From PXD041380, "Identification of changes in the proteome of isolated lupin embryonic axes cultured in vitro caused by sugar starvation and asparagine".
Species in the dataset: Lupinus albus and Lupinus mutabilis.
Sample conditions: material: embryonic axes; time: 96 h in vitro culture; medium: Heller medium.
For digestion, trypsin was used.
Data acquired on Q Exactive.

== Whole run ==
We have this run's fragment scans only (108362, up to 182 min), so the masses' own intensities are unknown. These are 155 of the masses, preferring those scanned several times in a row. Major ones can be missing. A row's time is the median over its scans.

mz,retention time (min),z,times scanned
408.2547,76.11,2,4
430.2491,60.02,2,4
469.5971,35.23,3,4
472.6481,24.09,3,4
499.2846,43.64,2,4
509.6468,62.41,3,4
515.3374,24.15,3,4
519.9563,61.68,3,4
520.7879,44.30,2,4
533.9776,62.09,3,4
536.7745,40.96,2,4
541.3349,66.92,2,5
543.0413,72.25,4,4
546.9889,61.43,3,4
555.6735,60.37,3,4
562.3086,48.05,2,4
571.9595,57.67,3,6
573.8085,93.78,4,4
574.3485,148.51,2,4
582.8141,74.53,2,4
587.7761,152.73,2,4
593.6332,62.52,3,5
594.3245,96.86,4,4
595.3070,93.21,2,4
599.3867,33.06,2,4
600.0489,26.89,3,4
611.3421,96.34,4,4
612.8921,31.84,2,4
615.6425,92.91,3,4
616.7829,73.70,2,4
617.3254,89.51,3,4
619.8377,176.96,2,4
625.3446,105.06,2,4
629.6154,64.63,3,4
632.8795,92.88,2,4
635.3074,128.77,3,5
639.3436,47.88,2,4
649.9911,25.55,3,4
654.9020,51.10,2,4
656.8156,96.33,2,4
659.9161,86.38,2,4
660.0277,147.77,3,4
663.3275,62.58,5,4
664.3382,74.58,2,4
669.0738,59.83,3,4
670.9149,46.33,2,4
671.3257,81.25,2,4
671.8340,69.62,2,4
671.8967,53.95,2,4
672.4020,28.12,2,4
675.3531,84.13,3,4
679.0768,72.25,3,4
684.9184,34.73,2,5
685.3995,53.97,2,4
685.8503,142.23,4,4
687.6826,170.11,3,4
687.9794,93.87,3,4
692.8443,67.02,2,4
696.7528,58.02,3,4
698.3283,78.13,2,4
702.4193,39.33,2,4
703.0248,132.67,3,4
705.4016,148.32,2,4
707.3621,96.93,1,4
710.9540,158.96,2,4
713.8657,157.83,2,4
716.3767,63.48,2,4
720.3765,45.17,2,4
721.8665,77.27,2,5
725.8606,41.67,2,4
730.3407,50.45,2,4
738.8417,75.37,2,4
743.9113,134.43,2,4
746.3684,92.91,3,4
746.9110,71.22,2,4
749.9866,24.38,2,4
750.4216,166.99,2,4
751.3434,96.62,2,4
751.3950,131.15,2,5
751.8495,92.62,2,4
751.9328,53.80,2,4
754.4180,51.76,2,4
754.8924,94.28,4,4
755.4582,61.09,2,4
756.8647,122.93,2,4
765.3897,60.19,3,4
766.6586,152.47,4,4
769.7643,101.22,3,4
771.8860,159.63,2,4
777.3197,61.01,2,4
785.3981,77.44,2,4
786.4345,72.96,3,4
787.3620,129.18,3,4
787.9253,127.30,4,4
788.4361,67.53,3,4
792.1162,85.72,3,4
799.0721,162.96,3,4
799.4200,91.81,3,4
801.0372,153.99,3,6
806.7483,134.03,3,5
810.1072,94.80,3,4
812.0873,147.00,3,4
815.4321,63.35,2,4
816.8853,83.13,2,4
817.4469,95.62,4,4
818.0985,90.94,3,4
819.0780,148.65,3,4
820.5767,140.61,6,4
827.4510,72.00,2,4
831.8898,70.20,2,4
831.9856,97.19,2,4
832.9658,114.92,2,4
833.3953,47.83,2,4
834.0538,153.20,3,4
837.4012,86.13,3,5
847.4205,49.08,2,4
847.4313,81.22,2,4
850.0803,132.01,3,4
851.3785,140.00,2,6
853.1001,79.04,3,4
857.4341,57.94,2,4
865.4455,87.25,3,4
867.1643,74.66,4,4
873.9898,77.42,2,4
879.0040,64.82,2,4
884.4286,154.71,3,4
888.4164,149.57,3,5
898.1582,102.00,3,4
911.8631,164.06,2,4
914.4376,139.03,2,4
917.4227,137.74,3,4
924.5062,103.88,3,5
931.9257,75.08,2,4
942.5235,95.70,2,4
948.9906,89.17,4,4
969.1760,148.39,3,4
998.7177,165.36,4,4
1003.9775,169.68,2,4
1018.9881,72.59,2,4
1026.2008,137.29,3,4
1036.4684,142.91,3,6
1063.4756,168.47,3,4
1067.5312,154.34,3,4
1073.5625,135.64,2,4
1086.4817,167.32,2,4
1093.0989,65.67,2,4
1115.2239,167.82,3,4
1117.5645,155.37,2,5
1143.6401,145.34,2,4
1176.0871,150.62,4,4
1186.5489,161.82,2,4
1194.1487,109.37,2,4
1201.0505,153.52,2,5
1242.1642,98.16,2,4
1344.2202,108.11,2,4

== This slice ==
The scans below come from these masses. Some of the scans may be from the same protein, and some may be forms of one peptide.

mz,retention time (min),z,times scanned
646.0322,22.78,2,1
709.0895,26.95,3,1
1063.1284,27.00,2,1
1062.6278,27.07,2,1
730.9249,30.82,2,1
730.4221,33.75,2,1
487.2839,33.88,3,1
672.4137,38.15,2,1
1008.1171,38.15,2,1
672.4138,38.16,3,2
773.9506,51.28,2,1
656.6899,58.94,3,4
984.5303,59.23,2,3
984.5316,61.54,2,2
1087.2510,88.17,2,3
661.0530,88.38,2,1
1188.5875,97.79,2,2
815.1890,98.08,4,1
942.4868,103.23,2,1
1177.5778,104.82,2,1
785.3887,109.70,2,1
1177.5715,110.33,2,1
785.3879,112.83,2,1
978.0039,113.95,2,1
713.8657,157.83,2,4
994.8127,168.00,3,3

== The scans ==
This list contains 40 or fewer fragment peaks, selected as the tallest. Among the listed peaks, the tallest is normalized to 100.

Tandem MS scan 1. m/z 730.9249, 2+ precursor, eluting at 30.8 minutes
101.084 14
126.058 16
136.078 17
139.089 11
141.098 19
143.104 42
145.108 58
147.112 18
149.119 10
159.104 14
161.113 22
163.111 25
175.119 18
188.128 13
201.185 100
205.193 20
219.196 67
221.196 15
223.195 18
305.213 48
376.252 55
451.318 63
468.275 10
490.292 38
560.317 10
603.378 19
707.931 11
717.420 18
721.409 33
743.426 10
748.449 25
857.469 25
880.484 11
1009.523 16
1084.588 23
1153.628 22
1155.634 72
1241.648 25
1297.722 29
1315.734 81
Peak annotations: 451.318 = y1 | 376.252 = b1 | 305.213 = intact tag | 490.292 = b2 | 721.409 = parent-H2O^2 | 857.469 = y4 | 1084.588 = y6 | 603.378 = b3 | 717.420 = b4 | 136.078 = Imm-Y | 1009.523 = b6 | 880.484 = b5 | 743.426 = y3
Candidate: [iTRAQ8plex]-ANINYEK[iTRAQ8plex] picked at isotope +1 [very strong, 99%]
Protein: S-adenosylmethionine synthase (Lalb_Chr07g0181781, A0A6A4Q7V6, Lupinus albus)

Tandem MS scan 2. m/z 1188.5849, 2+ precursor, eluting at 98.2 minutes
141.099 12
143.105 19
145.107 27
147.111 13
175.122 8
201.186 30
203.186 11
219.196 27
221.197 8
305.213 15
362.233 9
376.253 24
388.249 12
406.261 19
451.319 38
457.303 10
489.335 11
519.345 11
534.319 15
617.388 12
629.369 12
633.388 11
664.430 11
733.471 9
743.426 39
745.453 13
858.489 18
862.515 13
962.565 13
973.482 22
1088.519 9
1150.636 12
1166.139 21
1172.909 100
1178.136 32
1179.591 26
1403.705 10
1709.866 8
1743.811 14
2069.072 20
Peak annotations: 1179.591 = parent-H2O^2 | 406.261 = b1 | 534.319 = b2 | 305.213 = intact tag | 1743.811 = y15 | 633.388 = b3 | 1088.519 = y10 | 175.122 = y1
Candidate: [iTRAQ8plex]-TQVTVEYYNDNGAM[Oxidation]VPVR [moderate, 80%]; [iTRAQ8plex]-TQVTVEYYDNNGAM[Oxidation]VPVR [very weak, 10%]
Protein: a variant or close relative of S-adenosylmethionine synthase (Lalb_Chr07g0181781, A0A6A4Q7V6, Lupinus albus), if the peptide is right

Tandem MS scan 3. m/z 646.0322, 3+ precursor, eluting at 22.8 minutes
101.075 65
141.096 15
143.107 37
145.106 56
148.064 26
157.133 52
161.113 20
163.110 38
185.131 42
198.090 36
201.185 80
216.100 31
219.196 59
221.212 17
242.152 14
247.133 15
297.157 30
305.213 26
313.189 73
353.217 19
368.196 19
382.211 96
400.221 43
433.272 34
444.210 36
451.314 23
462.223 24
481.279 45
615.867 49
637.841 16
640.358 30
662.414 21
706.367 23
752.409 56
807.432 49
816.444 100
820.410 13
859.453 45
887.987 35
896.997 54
Peak annotations: 752.409 = y12^2 | 615.867 = y9^2 | 433.272 = b1 | 640.358 = parent-NH3^3 | 305.213 = intact tag | 706.367 = b4 | 451.314 = y1 | 662.414 = y3 | 637.841 = b10^2 | 820.410 = b6
Candidate: [iTRAQ8plex]-QGTDGGIQGRPNK[iTRAQ8plex] [strong, 90%]
Protein: Prenyltransferase alpha-alpha toroid domain-containing protein (Lalb_Chr10g0091731, A0A6A4PTT9, Lupinus albus)

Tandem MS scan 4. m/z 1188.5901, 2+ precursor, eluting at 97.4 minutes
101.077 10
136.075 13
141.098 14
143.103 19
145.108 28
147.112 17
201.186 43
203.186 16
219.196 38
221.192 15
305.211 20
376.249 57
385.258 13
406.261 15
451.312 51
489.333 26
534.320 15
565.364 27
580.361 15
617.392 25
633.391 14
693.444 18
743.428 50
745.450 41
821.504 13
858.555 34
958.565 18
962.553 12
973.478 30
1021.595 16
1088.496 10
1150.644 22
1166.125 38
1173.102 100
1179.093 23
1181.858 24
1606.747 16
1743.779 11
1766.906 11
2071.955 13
Peak annotations: 305.211 = intact tag | 534.320 = b2 | 406.261 = b1 | 633.391 = b3 | 136.075 = Imm-Y | 962.553 = b6 | 1743.779 = y15 | 1088.496 = y10
Candidate: [iTRAQ8plex]-TQVTVEYYNDNGAM[Oxidation]VPVR [strong, 90%]
Protein: a variant or close relative of S-adenosylmethionine synthase (Lalb_Chr07g0181781, A0A6A4Q7V6, Lupinus albus)

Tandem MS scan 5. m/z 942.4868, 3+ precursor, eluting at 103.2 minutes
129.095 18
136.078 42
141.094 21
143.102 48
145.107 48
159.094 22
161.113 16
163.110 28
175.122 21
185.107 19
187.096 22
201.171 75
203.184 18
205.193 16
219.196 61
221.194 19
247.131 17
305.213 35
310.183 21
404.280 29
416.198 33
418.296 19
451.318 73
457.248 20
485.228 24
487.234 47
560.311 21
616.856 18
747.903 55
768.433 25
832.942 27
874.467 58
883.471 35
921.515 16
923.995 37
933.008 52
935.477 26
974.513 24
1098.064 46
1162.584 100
Peak annotations: 1162.584 = b18^2 | 874.467 = b13-H2O^2 | 933.008 = b14^2 | 1098.064 = b17^2 | 923.995 = b14-H2O^2 | 305.213 = intact tag | 883.471 = b13^2 | 404.280 = b1 | 832.942 = b12^2 | 768.433 = b11^2 | 974.513 = b15-H2O^2 | 247.131 = y2
Candidate: [iTRAQ8plex]-VHTVLISTQHDETVTNDEIAADL [strong, 90%]
Protein: S-adenosylmethionine synthase (Lalb_Chr07g0181781, A0A6A4Q7V6, Lupinus albus)

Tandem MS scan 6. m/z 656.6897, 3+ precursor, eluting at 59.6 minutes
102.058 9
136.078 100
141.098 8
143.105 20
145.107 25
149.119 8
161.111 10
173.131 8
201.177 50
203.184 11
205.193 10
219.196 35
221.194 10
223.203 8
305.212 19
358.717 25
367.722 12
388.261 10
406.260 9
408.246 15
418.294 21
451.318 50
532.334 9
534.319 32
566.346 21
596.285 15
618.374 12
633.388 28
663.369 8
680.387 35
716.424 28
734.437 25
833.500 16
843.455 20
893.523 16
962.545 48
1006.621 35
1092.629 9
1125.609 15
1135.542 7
Peak annotations: 136.078 = Imm-Y | 451.318 = y1 | 962.545 = b6 | 680.387 = y3 | 534.319 = b2 | 716.424 = b4-H2O | 633.388 = b3 | 734.437 = b4 | 566.346 = y2 | 843.455 = y4 | 305.212 = intact tag | 833.500 = b5 | 1125.609 = b7 | 406.260 = b1 | 663.369 = y3-NH3
Candidate: [iTRAQ8plex]-TQVTVEYYNDK[iTRAQ8plex] [very strong, 99%]
Protein: S-adenosylmethionine synthase (Lalb_Chr07g0181781, A0A6A4Q7V6, Lupinus albus)

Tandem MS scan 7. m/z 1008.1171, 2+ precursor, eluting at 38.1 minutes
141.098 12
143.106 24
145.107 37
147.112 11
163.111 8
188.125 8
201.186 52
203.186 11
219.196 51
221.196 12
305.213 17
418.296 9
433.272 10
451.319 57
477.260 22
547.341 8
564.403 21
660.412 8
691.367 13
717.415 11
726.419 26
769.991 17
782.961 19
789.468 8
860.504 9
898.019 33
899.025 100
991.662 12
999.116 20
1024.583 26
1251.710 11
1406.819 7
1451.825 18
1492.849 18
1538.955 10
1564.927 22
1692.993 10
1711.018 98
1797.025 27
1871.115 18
Peak annotations: 451.319 = y1 | 726.419 = b8^2 | 1024.583 = b4 | 477.260 = b2 | 1564.927 = b9 | 564.403 = y2 | 999.116 = parent-H2O^2 | 782.961 = b9^2 | 1451.825 = b8 | 769.991 = y8^2 | 305.213 = intact tag | 991.662 = y6 | 1251.710 = b6 | 717.415 = b8-H2O^2 | 1538.955 = y8
Candidate: [iTRAQ8plex]-GDK[iTRAQ8plex]DVQTVIK[iTRAQ8plex] [strong, 95%]
Protein: Tryptophan synthase (Lalb_Chr20g0114181, A0A6A5NB56, Lupinus albus)

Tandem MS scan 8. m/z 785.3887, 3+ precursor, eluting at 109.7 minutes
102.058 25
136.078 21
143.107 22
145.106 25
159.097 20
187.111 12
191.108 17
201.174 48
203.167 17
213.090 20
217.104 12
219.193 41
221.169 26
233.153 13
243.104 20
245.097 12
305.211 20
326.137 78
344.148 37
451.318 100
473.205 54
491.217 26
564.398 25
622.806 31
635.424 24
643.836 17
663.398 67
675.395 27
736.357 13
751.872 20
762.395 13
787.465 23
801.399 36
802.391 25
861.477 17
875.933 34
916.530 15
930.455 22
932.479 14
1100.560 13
Peak annotations: 451.318 = y1 | 326.137 = b3-H2O | 663.398 = y3 | 473.205 = b4-H2O | 344.148 = b3 | 875.933 = y13^2 | 491.217 = b4 | 802.391 = y12^2 | 751.872 = y11^2 | 305.211 = intact tag | 643.836 = y9^2 | 932.479 = y14^2 | 1100.560 = y7
Candidate: [Acetyl]-AETFLFTSESVNEGHPDK[iTRAQ8plex] [very strong, 99%]
Protein: a variant or close relative of S-adenosylmethionine synthase (Lalb_Chr07g0181781, A0A6A4Q7V6, Lupinus albus)

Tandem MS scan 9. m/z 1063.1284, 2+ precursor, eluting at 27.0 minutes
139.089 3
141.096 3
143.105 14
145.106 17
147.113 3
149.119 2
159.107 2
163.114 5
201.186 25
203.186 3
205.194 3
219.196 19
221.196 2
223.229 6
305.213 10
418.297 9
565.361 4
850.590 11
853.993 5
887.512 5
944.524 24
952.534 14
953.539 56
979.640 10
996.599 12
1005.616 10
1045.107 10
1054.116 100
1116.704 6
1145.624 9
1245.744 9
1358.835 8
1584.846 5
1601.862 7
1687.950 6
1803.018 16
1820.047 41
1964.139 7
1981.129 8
Peak annotations: 1054.116 = parent-NH3^2 | 996.599 = b9^2 | 850.590 = b2 | 305.213 = intact tag | 979.640 = b3 | 1245.744 = b5 | 1145.624 = y7 | 418.297 = b1 | 1358.835 = b6 | 1116.704 = b4 | 853.993 = y9^2 | 565.361 = y2
Candidate: [iTRAQ8plex]-LK[iTRAQ8plex]EHELSNK[iTRAQ8plex]N picked at isotope +1 [very strong, 99%]
Protein: Putative methionine gamma-lyase (Lalb_Chr02g0149571, A0A6A4QZE4, Lupinus albus)

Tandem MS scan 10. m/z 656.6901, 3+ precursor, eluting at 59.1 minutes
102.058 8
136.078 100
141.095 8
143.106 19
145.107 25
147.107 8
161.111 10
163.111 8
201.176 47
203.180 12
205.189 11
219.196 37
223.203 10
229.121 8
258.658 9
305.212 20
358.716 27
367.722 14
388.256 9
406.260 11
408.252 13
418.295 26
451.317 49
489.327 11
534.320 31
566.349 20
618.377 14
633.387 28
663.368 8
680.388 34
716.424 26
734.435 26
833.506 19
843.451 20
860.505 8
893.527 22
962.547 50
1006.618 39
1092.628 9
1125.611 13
Same precursor as scan 6. The peaks in common include scan 6's b4, b5, b6, b7, y1, y2, y3 and y4.
Peak annotations: 136.078 = Imm-Y | 962.547 = b6 | 451.317 = y1 | 680.388 = y3 | 534.320 = b2 | 633.387 = b3 | 716.424 = b4-H2O | 734.435 = b4 | 566.349 = y2 | 305.212 = intact tag | 843.451 = y4 | 833.506 = b5 | 1125.611 = b7 | 406.260 = b1 | 663.368 = y3-NH3
Candidate: [iTRAQ8plex]-TQVTVEYYNDK[iTRAQ8plex] [very strong, 99%]
Protein: S-adenosylmethionine synthase (Lalb_Chr07g0181781, A0A6A4Q7V6, Lupinus albus)

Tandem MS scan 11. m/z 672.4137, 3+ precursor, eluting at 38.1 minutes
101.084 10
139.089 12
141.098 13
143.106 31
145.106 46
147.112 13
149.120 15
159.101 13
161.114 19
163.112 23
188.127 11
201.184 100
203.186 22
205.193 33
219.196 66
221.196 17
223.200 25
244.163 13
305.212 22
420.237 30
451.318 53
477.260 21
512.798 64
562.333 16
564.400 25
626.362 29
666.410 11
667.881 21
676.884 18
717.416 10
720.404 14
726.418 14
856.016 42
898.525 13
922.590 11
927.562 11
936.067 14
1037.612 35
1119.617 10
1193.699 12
The same neutral mass as scan 7, in a different charge state and at about the same time. Shared peaks include scan 7's b2, b8^2, y1 and y2.
Peak annotations: 512.798 = b4^2 | 451.318 = y1 | 626.362 = b6^2 | 564.400 = y2 | 305.212 = intact tag | 477.260 = b2 | 667.881 = b7-H2O^2 | 676.884 = b7^2 | 562.333 = b5^2 | 726.418 = b8^2 | 666.410 = parent-H2O^3 | 717.416 = b8-H2O^2
Candidate: [iTRAQ8plex]-GDK[iTRAQ8plex]DVQTVIK[iTRAQ8plex] [very strong, 99%]
Protein: Tryptophan synthase (Lalb_Chr20g0114181, A0A6A5NB56, Lupinus albus)

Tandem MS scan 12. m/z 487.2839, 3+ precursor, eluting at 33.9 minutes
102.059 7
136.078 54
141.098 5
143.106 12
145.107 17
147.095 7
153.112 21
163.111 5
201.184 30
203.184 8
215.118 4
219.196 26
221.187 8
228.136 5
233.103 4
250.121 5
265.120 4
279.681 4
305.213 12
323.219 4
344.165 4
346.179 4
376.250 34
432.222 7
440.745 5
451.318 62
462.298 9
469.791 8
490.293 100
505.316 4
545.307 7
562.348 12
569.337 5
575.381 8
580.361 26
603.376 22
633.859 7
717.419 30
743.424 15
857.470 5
Peak annotations: 490.293 = b2 | 451.318 = y1 | 136.078 = Imm-Y | 376.250 = b1 | 717.419 = b4 | 580.361 = y2 | 603.376 = b3 | 743.424 = y3 | 562.348 = y2-H2O | 305.213 = intact tag | 462.298 = a2 | 575.381 = a3 | 228.136 = int(NI) | 857.470 = y4
Candidate: [iTRAQ8plex]-ANINYEK[iTRAQ8plex] [very strong, 99%]
Protein: S-adenosylmethionine synthase (Lalb_Chr07g0181781, A0A6A4Q7V6, Lupinus albus)

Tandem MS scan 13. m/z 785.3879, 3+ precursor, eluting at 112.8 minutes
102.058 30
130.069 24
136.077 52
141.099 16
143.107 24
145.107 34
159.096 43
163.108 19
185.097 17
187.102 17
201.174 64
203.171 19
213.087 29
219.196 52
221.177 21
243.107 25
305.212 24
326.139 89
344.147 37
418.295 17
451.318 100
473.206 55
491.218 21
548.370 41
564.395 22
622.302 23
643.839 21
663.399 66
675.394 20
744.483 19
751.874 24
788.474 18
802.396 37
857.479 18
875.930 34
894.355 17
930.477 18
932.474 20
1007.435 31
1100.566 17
Same precursor as scan 8, but 3 min later. Shared peaks include scan 8's y1, y3, y7, y9^2, y11^2, y12^2, y13^2 and y14^2.
Peak annotations: 451.318 = y1 | 326.139 = b3-H2O | 663.399 = y3 | 473.206 = b4-H2O | 802.396 = y12^2 | 344.147 = b3 | 875.930 = y13^2 | 213.087 = int(PD) | 305.212 = intact tag | 751.874 = y11^2 | 491.218 = b4 | 643.839 = y9^2 | 932.474 = y14^2 | 857.479 = y5 | 1100.566 = y7
Candidate: [Acetyl]-AETFLFTSESVNEGHPDK[iTRAQ8plex] [very strong, 99%]
Protein: a variant or close relative of S-adenosylmethionine synthase (Lalb_Chr07g0181781, A0A6A4Q7V6, Lupinus albus)

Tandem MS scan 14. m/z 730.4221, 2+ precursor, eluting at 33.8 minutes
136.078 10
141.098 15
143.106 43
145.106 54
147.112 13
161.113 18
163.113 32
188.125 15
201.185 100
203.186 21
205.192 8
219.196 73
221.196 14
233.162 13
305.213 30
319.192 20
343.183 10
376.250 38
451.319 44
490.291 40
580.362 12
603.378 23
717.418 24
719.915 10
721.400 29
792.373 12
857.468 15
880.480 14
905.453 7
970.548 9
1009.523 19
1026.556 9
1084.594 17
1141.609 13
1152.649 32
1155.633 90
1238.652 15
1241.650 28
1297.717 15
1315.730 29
The same neutral mass as scan 12, at another charge and at about the same time. Recurring here: that scan's b1, b2, b3, b4, y1, y2 and y4.
Peak annotations: 451.319 = y1 | 490.291 = b2 | 376.250 = b1 | 305.213 = intact tag | 717.418 = b4 | 603.378 = b3 | 1009.523 = b6 | 1084.594 = y6 | 857.468 = y4 | 880.480 = b5 | 580.362 = y2 | 136.078 = Imm-Y | 970.548 = y5
Candidate: [iTRAQ8plex]-ANINYEK[iTRAQ8plex] [very strong, 99%]
Protein: S-adenosylmethionine synthase (Lalb_Chr07g0181781, A0A6A4Q7V6, Lupinus albus)

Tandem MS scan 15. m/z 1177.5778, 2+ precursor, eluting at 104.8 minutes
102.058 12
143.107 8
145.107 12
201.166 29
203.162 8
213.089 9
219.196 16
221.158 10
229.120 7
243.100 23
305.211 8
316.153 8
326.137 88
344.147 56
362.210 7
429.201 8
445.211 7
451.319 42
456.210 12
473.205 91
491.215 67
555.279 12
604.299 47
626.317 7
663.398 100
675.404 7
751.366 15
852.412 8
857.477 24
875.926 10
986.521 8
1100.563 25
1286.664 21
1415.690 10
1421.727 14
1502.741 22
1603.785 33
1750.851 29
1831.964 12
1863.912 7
Same neutral mass as scan 13, in a different charge state, but 8 min earlier. Recurring here: scan 13's b3, b4, y1, y3, y5, y7 and y13^2.
Peak annotations: 663.398 = y3 | 473.205 = b4-H2O | 326.137 = b3-H2O | 491.215 = b4 | 344.147 = b3 | 604.299 = b5 | 451.319 = y1 | 1603.785 = y12 | 1750.851 = y13 | 1100.563 = y7 | 857.477 = y5 | 243.100 = b2 | 1502.741 = y11 | 1286.664 = y9 | 751.366 = b6 | 875.926 = y13^2 | 1415.690 = y10 | 213.089 = int(PD) | 986.521 = y6 | 305.211 = intact tag | 316.153 = a3 | 852.412 = b7 | 362.210 = int(TFL)
Candidate: [Acetyl]-AETFLFTSESVNEGHPDK[iTRAQ8plex] [very strong, 99%]
Protein: a variant or close relative of S-adenosylmethionine synthase (Lalb_Chr07g0181781, A0A6A4Q7V6, Lupinus albus)

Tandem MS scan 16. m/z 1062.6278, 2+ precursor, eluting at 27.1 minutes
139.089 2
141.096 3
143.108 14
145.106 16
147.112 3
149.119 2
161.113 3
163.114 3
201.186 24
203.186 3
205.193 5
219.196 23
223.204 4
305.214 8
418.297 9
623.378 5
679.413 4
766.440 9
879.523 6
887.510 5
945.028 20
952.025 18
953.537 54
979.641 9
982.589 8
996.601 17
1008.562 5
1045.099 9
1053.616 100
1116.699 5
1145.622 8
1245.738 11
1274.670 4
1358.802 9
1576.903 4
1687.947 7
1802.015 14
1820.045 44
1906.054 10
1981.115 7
Peak annotations: 1053.616 = parent-H2O^2 | 996.601 = b9^2 | 1245.738 = b5 | 766.440 = y4 | 979.641 = b3 | 1358.802 = b6 | 418.297 = b1 | 1145.622 = y7 | 305.214 = intact tag | 879.523 = y5 | 1116.699 = b4 | 1008.562 = y6 | 623.378 = b5^2 | 679.413 = y3 | 1274.670 = y8
Candidate: [iTRAQ8plex]-LK[iTRAQ8plex]EHELSNK[iTRAQ8plex]N [very strong, 99%]
Protein: Putative methionine gamma-lyase (Lalb_Chr02g0149571, A0A6A4QZE4, Lupinus albus)

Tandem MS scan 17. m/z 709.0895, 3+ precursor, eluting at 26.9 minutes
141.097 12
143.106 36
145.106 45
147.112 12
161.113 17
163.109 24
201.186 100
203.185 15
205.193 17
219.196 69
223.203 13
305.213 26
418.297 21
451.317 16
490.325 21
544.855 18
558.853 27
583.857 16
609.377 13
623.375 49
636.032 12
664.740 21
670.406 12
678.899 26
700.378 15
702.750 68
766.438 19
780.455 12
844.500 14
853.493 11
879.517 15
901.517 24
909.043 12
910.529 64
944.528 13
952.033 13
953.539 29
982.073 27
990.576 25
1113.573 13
Peak annotations: 702.750 = parent-H2O^3 | 623.375 = b5^2 | 558.853 = b4^2 | 305.213 = intact tag | 418.297 = b1 | 490.325 = b3^2 | 766.438 = y4 | 879.517 = y5 | 780.455 = b8^2
Candidate: [iTRAQ8plex]-LK[iTRAQ8plex]EHELSNK[iTRAQ8plex]N picked at isotope +1 [very strong, 99%]
Protein: Putative methionine gamma-lyase (Lalb_Chr02g0149571, A0A6A4QZE4, Lupinus albus)

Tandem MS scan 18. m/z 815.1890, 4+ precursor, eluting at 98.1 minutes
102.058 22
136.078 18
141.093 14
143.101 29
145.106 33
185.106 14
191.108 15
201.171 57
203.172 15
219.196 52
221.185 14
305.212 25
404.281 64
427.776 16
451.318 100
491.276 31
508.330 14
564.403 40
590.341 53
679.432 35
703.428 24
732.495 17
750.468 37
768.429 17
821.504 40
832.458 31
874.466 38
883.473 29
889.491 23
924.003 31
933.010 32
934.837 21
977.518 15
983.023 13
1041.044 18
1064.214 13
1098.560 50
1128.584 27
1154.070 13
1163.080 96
Compared with scan 5, this peptide measures about 432.29 Da heavier. Recurring here: that scan's b1, b11^2, b13^2 and b14^2. Moved by the same mass: scan 5's y2 to 679.432 (y3 here).
Peak annotations: 451.318 = y1 | 404.281 = b1 | 821.504 = y5 | 564.403 = y2 | 874.466 = b13-H2O^2 | 750.468 = y4 | 679.432 = y3 | 933.010 = b14^2 | 924.003 = b14-H2O^2 | 883.473 = b13^2 | 305.212 = intact tag | 768.429 = b11^2 | 427.776 = b5^2 | 1154.070 = b18-NH3^2
Candidate: [iTRAQ8plex]-VHTVLISTQHDETVTNDEIAADLK[iTRAQ8plex] [strong, 90%]
Protein: S-adenosylmethionine synthase (Lalb_Chr07g0181781, A0A6A4Q7V6, Lupinus albus)

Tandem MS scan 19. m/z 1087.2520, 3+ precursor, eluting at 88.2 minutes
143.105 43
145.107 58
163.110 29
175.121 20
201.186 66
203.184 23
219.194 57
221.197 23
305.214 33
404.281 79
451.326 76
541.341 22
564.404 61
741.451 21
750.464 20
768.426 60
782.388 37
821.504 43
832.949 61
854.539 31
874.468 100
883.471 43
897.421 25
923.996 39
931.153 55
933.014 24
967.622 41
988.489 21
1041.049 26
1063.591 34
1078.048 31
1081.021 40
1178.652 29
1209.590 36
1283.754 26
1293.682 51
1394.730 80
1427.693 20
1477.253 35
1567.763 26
Peak annotations: 874.468 = b13-H2O^2 | 1394.730 = y10 | 404.281 = b1 | 832.949 = b12^2 | 564.404 = y2 | 768.426 = b11^2 | 1293.682 = y9 | 821.504 = y5 | 883.471 = b13^2 | 967.622 = b6 | 923.996 = b14-H2O^2 | 305.214 = intact tag | 854.539 = b5 | 1178.652 = y8 | 1041.049 = b16^2 | 1283.754 = b9 | 933.014 = b14^2 | 541.341 = b2 | 988.489 = y15^2 | 741.451 = b4 | 750.464 = y4
Candidate: [iTRAQ8plex]-VHTVLISTQHDETVTN[Deamidated]DEIAADLK[iTRAQ8plex] picked at isotope +1 [strong, 90%]
Protein: S-adenosylmethionine synthase (Lalb_Chr07g0181781, A0A6A4Q7V6, Lupinus albus)

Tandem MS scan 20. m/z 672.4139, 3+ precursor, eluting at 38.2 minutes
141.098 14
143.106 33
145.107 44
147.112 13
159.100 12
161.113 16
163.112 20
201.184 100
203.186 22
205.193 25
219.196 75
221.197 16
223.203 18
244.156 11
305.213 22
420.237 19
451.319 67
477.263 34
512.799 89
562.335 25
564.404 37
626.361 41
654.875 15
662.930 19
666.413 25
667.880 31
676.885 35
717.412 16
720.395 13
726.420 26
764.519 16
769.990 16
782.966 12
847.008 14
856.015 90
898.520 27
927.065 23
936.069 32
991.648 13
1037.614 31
The same neutral mass as scan 7, in a different charge state and at about the same time. The peaks in common include that scan's b2, b8^2, b9^2, y1, y2, y6 and y8^2.
Peak annotations: 512.799 = b4^2 | 451.319 = y1 | 626.361 = b6^2 | 564.404 = y2 | 676.885 = b7^2 | 477.263 = b2 | 667.880 = b7-H2O^2 | 726.420 = b8^2 | 562.335 = b5^2 | 666.413 = parent-H2O^3 | 305.213 = intact tag | 769.990 = y8^2 | 764.519 = y4 | 717.412 = b8-H2O^2 | 991.648 = y6 | 782.966 = b9^2
Candidate: [iTRAQ8plex]-GDK[iTRAQ8plex]DVQTVIK[iTRAQ8plex] [very strong, 99%]
Protein: Tryptophan synthase (Lalb_Chr20g0114181, A0A6A5NB56, Lupinus albus)

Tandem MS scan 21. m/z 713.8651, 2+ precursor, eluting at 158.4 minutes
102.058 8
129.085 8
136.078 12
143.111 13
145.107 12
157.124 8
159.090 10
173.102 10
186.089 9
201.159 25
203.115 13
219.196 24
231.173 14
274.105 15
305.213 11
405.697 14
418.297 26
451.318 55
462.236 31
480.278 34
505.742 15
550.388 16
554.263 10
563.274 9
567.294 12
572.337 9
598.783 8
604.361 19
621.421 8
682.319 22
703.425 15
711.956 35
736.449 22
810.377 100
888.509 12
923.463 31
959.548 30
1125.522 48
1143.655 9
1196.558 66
Peak annotations: 810.377 = b4 | 1196.558 = b8 | 1125.522 = b7 | 923.463 = b5 | 418.297 = b1 | 682.319 = b3 | 274.105 = int(SDA) | 231.173 = y2 | 567.294 = b2 | 305.213 = intact tag
Candidate: [iTRAQ8plex]-LC[Methylthio]DQISDAVL [very strong, 99%]
Protein: S-adenosylmethionine synthase (Lalb_Chr07g0181781, A0A6A4Q7V6, Lupinus albus)

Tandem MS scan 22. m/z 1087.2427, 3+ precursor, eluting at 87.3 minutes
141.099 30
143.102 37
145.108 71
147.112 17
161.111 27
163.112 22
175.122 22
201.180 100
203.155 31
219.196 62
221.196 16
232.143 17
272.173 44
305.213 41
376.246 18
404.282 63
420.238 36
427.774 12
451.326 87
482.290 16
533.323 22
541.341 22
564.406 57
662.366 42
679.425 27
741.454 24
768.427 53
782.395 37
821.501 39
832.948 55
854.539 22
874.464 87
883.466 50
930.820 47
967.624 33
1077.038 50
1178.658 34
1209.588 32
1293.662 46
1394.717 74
Peak annotations: 874.464 = b13-H2O^2 | 1394.717 = y10 | 404.282 = b1 | 564.406 = y2 | 832.948 = b12^2 | 768.427 = b11^2 | 883.466 = b13^2 | 305.213 = intact tag | 821.501 = y5 | 1178.658 = y8 | 967.624 = b6 | 679.425 = y3 | 741.454 = b4 | 541.341 = b2 | 854.539 = b5 | 427.774 = b5^2
Candidate: [iTRAQ8plex]-VHTVLISTQHDETVTN[Deamidated]DEIAADLK[iTRAQ8plex] picked at isotope +1 [strong, 85%]
Protein: S-adenosylmethionine synthase (Lalb_Chr07g0181781, A0A6A4Q7V6, Lupinus albus)

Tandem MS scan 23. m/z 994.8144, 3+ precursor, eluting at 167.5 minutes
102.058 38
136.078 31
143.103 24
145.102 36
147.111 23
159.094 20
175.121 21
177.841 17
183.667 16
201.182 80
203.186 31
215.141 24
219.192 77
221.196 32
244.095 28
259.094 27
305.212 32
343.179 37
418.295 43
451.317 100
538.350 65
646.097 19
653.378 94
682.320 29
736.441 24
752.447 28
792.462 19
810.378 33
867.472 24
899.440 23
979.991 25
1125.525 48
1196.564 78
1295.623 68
Against scan 21, the neutral mass is about 1555.71 Da heavier. Shared peaks include that scan's b1, b3, b4, b7 and b8.
Peak annotations: 451.317 = y1 | 653.378 = y3 | 1196.564 = b8 | 1295.623 = b9 | 538.350 = y2 | 1125.525 = b7 | 418.295 = b1 | 810.378 = b4 | 305.212 = intact tag | 682.320 = b3
Candidate: [iTRAQ8plex]-LC[Methylthio]DQISDAVLDAC[Methylthio]LEQDTDSK[iTRAQ8plex] [strong, 90%]
Protein: S-adenosylmethionine synthase (Lalb_Chr07g0181781, A0A6A4Q7V6, Lupinus albus)

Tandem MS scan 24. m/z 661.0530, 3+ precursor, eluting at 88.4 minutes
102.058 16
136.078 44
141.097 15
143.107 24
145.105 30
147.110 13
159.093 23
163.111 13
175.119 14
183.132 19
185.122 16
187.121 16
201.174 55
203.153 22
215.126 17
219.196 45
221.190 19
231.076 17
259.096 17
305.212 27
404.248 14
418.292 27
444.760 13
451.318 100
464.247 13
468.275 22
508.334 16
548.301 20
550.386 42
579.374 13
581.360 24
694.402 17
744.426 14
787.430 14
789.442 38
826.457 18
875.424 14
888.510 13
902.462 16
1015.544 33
Peak annotations: 451.318 = y1 | 550.386 = y2 | 789.442 = b4 | 305.212 = intact tag | 548.301 = b2 | 888.510 = b5
Candidate: [iTRAQ8plex]-ENLQVATEELVK[iTRAQ8plex] [strong, 90%]
Protein: peptidylprolyl isomerase (Lalb_Chr04g0248161, A0A6A4QND3, Lupinus albus)

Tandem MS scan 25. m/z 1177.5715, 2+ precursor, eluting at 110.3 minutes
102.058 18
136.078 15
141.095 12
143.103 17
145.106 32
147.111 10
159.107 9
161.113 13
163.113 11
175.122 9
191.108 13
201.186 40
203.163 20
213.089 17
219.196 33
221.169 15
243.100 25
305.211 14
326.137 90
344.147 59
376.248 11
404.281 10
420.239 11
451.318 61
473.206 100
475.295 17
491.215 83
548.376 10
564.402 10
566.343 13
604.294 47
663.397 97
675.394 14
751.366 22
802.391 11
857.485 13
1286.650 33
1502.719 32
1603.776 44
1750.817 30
Same precursor as scan 15, but 6 min later. Shared peaks include that scan's b5, b6, y1, y3, y5, y9, y11 and y12.
Peak annotations: 473.206 = b4-H2O | 663.397 = y3 | 326.137 = b3-H2O | 491.215 = b4 | 451.318 = y1 | 344.147 = b3 | 604.294 = b5 | 1603.776 = y12 | 1286.650 = y9 | 1502.719 = y11 | 243.100 = b2 | 751.366 = b6 | 305.211 = intact tag | 566.343 = y2 | 857.485 = y5 | 802.391 = y12^2
Candidate: [Acetyl]-AETFLFTSESVNEGHPDK[iTRAQ8plex] [very strong, 99%]
Protein: a variant or close relative of S-adenosylmethionine synthase (Lalb_Chr07g0181781, A0A6A4Q7V6, Lupinus albus)

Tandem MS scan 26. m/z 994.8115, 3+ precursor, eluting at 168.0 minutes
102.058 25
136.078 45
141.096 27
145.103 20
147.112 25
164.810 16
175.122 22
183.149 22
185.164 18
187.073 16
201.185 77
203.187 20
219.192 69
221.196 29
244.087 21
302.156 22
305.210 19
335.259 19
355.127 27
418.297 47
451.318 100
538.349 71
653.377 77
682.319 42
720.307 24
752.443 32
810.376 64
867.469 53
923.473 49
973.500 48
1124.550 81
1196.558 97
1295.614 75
The same precursor as scan 23. The peaks in common include that scan's b1, b3, b4, b8, b9, y1, y2 and y3.
Peak annotations: 451.318 = y1 | 1196.558 = b8 | 653.377 = y3 | 1295.614 = b9 | 538.349 = y2 | 810.376 = b4 | 418.297 = b1 | 682.319 = b3 | 305.210 = intact tag | 187.073 = int(DA)
Candidate: [iTRAQ8plex]-LC[Methylthio]DQISDAVLDAC[Methylthio]LEQDTDSK[iTRAQ8plex] [strong, 90%]
Protein: S-adenosylmethionine synthase (Lalb_Chr07g0181781, A0A6A4Q7V6, Lupinus albus)

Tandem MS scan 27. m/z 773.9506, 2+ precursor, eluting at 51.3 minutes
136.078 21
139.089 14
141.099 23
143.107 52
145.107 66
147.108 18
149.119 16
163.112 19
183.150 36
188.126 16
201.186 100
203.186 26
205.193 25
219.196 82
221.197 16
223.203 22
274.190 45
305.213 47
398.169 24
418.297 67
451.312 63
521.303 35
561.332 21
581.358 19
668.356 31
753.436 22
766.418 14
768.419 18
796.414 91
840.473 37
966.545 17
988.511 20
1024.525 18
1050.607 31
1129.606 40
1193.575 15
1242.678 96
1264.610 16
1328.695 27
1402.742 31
Peak annotations: 418.297 = b1 | 451.312 = y1 | 305.213 = intact tag | 1129.606 = y7 | 136.078 = Imm-Y | 581.358 = b2 | 966.545 = y6
Candidate: [iTRAQ8plex]-LYSEEGLK[iTRAQ8plex] [weak, 45%]; [iTRAQ8plex]-IYSEEGLK[iTRAQ8plex] [weak, 45%]
Protein: Putative Rho GTPase activation protein (Lalb_Chr04g0261351, A0A6A5M5M6, Lupinus albus)

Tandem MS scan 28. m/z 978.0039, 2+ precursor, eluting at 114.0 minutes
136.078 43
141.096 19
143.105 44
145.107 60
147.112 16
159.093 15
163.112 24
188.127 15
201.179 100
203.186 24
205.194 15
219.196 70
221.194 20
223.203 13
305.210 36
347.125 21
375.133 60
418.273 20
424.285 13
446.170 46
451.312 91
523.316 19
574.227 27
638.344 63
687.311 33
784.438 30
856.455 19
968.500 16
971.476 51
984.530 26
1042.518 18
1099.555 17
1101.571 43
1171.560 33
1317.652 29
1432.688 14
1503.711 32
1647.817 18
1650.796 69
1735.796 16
Peak annotations: 451.312 = y1 | 638.344 = b3 | 971.476 = b6 | 305.210 = intact tag | 1171.560 = b8 | 1503.711 = y11 | 784.438 = y4 | 1317.652 = y9 | 984.530 = y6 | 523.316 = b2 | 856.455 = b5 | 1042.518 = b7 | 1099.555 = y7 | 1432.688 = y10 | 424.285 = a1
Candidate: [iTRAQ8plex]-FADFADAEFGEK[iTRAQ8plex] [very strong, 99%]
Protein: Putative tRNA (Cytosine(34)-C(5))-methyltransferase (Lalb_Chr07g0185301, A0A6A4Q9E3, Lupinus albus)

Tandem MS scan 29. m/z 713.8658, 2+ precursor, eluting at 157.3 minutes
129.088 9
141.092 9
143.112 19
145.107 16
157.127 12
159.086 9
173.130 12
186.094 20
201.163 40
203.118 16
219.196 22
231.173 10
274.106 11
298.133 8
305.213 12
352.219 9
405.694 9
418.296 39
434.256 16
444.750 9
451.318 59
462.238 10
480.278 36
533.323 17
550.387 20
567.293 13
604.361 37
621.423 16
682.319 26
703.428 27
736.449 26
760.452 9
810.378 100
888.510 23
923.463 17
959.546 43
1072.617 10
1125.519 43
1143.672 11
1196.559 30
The same precursor as scan 21. Shared peaks include that scan's b1, b2, b3, b4, b5, b7, b8 and y2.
Peak annotations: 810.378 = b4 | 1125.519 = b7 | 418.296 = b1 | 1196.559 = b8 | 682.319 = b3 | 923.463 = b5 | 567.293 = b2 | 305.213 = intact tag | 231.173 = y2
Candidate: [iTRAQ8plex]-LC[Methylthio]DQISDAVL [very strong, 99%]
Protein: S-adenosylmethionine synthase (Lalb_Chr07g0181781, A0A6A4Q7V6, Lupinus albus)

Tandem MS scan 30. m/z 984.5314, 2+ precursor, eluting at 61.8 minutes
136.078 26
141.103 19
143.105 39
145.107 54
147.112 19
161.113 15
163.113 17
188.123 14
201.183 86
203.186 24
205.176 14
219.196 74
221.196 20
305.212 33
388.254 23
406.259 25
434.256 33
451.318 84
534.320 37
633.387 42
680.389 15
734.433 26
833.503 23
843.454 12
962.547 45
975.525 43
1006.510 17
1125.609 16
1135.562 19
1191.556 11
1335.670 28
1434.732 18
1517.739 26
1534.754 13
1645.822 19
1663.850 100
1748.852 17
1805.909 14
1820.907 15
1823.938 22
The same neutral mass as scan 10, at another charge, but 3 min later. Shared peaks include that scan's b3, b4, b5, b6, b7, y1, y3 and y4.
Peak annotations: 451.318 = y1 | 962.547 = b6 | 975.525 = parent-H2O^2 | 633.387 = b3 | 534.320 = b2 | 305.212 = intact tag | 1335.670 = y8 | 136.078 = Imm-Y | 734.433 = b4 | 1517.739 = b10 | 406.259 = b1 | 833.503 = b5 | 1135.562 = y6 | 1434.732 = y9 | 1006.510 = y5 | 1125.609 = b7 | 680.389 = y3 | 843.454 = y4
Candidate: [iTRAQ8plex]-TQVTVEYYNDK[iTRAQ8plex] [very strong, 99%]
Protein: S-adenosylmethionine synthase (Lalb_Chr07g0181781, A0A6A4Q7V6, Lupinus albus)

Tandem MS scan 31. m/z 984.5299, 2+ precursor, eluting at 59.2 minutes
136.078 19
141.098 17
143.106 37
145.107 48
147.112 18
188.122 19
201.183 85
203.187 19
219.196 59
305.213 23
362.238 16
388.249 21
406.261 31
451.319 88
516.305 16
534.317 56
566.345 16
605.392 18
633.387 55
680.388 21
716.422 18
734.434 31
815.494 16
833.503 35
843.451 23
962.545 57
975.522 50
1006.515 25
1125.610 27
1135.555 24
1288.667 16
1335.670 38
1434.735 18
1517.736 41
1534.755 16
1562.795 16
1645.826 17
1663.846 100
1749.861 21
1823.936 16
The same neutral mass as scan 6, at another charge and at about the same time. Shared peaks include that scan's b4, b5, b6, b7, y1, y2, y3 and y4.
Peak annotations: 451.319 = y1 | 962.545 = b6 | 534.317 = b2 | 633.387 = b3 | 975.522 = parent-H2O^2 | 1517.736 = b10 | 1335.670 = y8 | 833.503 = b5 | 406.261 = b1 | 734.434 = b4 | 1125.610 = b7 | 1006.515 = y5 | 1135.555 = y6 | 305.213 = intact tag | 843.451 = y4 | 680.388 = y3 | 136.078 = Imm-Y | 605.392 = a3 | 716.422 = b4-H2O | 1434.735 = y9 | 566.345 = y2 | 815.494 = b5-H2O | 1562.795 = y10 | 1288.667 = b8 | 516.305 = b2-H2O
Candidate: [iTRAQ8plex]-TQVTVEYYNDK[iTRAQ8plex] [very strong, 99%]
Protein: S-adenosylmethionine synthase (Lalb_Chr07g0181781, A0A6A4Q7V6, Lupinus albus)

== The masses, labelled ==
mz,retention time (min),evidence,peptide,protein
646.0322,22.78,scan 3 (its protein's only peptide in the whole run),[iTRAQ8plex]-QGTDGGIQGRPNK[iTRAQ8plex],Prenyltransferase alpha-alpha toroid domain-containing protein (A0A6A4PTT9) (rests on one peptide)
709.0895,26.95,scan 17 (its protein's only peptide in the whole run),[iTRAQ8plex]-LK[iTRAQ8plex]EHELSNK[iTRAQ8plex]N picked at isotope +1,Putative methionine gamma-lyase (A0A6A4QZE4) (rests on one peptide)
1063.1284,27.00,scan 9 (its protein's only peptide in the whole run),[iTRAQ8plex]-LK[iTRAQ8plex]EHELSNK[iTRAQ8plex]N picked at isotope +1,Putative methionine gamma-lyase (A0A6A4QZE4) (rests on one peptide)
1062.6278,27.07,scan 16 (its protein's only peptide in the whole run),[iTRAQ8plex]-LK[iTRAQ8plex]EHELSNK[iTRAQ8plex]N,Putative methionine gamma-lyase (A0A6A4QZE4) (rests on one peptide)
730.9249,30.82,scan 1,[iTRAQ8plex]-ANINYEK[iTRAQ8plex] picked at isotope +1,S-adenosylmethionine synthase (A0A6A4Q7V6)
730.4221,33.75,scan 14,[iTRAQ8plex]-ANINYEK[iTRAQ8plex],S-adenosylmethionine synthase (A0A6A4Q7V6)
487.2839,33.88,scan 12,[iTRAQ8plex]-ANINYEK[iTRAQ8plex],S-adenosylmethionine synthase (A0A6A4Q7V6)
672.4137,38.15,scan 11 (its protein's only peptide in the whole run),[iTRAQ8plex]-GDK[iTRAQ8plex]DVQTVIK[iTRAQ8plex],Tryptophan synthase (A0A6A5NB56) (rests on one peptide)
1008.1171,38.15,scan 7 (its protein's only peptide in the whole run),[iTRAQ8plex]-GDK[iTRAQ8plex]DVQTVIK[iTRAQ8plex],Tryptophan synthase (A0A6A5NB56) (rests on one peptide)
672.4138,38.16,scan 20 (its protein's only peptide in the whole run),[iTRAQ8plex]-GDK[iTRAQ8plex]DVQTVIK[iTRAQ8plex],Tryptophan synthase (A0A6A5NB56) (rests on one peptide)
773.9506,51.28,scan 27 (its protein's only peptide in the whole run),[iTRAQ8plex]-LYSEEGLK[iTRAQ8plex] (I or L uncertain),Putative Rho GTPase activation protein (A0A6A5M5M6) (rests on one peptide)
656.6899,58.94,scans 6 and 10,[iTRAQ8plex]-TQVTVEYYNDK[iTRAQ8plex],S-adenosylmethionine synthase (A0A6A4Q7V6)
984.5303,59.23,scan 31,[iTRAQ8plex]-TQVTVEYYNDK[iTRAQ8plex],S-adenosylmethionine synthase (A0A6A4Q7V6)
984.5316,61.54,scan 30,[iTRAQ8plex]-TQVTVEYYNDK[iTRAQ8plex],S-adenosylmethionine synthase (A0A6A4Q7V6)
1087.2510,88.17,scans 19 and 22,[iTRAQ8plex]-VHTVLISTQHDETVTN[Deamidated]DEIAADLK[iTRAQ8plex] picked at isotope +1,S-adenosylmethionine synthase (A0A6A4Q7V6)
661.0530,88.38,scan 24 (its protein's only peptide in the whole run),[iTRAQ8plex]-ENLQVATEELVK[iTRAQ8plex],peptidylprolyl isomerase (A0A6A4QND3) (rests on one peptide)
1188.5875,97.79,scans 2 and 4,[iTRAQ8plex]-TQVTVEYYNDNGAM[Oxidation]VPVR,a variant or close relative of S-adenosylmethionine synthase (A0A6A4Q7V6)
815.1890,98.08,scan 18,[iTRAQ8plex]-VHTVLISTQHDETVTNDEIAADLK[iTRAQ8plex],S-adenosylmethionine synthase (A0A6A4Q7V6)
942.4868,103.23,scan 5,[iTRAQ8plex]-VHTVLISTQHDETVTNDEIAADL,S-adenosylmethionine synthase (A0A6A4Q7V6)
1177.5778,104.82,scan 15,[Acetyl]-AETFLFTSESVNEGHPDK[iTRAQ8plex],a variant or close relative of S-adenosylmethionine synthase (A0A6A4Q7V6)
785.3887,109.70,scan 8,[Acetyl]-AETFLFTSESVNEGHPDK[iTRAQ8plex],a variant or close relative of S-adenosylmethionine synthase (A0A6A4Q7V6)
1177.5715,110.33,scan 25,[Acetyl]-AETFLFTSESVNEGHPDK[iTRAQ8plex],a variant or close relative of S-adenosylmethionine synthase (A0A6A4Q7V6)
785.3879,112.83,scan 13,[Acetyl]-AETFLFTSESVNEGHPDK[iTRAQ8plex],a variant or close relative of S-adenosylmethionine synthase (A0A6A4Q7V6)
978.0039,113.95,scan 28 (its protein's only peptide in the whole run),[iTRAQ8plex]-FADFADAEFGEK[iTRAQ8plex],Putative tRNA (Cytosine(34)-C(5))-methyltransferase (A0A6A4Q9E3) (rests on one peptide)
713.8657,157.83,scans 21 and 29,[iTRAQ8plex]-LC[Methylthio]DQISDAVL,S-adenosylmethionine synthase (A0A6A4Q7V6)
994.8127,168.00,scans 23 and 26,[iTRAQ8plex]-LC[Methylthio]DQISDAVLDAC[Methylthio]LEQDTDSK[iTRAQ8plex],S-adenosylmethionine synthase (A0A6A4Q7V6)

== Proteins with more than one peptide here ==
- Scans 1, 4, 5, 6, 8, 10, 12, 13, 14, 15, 18, 19, 21, 22, 23, 25, 26, 29, 30 and 31: 8 peptides of S-adenosylmethionine synthase (Lalb_Chr07g0181781, A0A6A4Q7V6, Lupinus albus) or of its close relatives. Scan 2 may belong here too.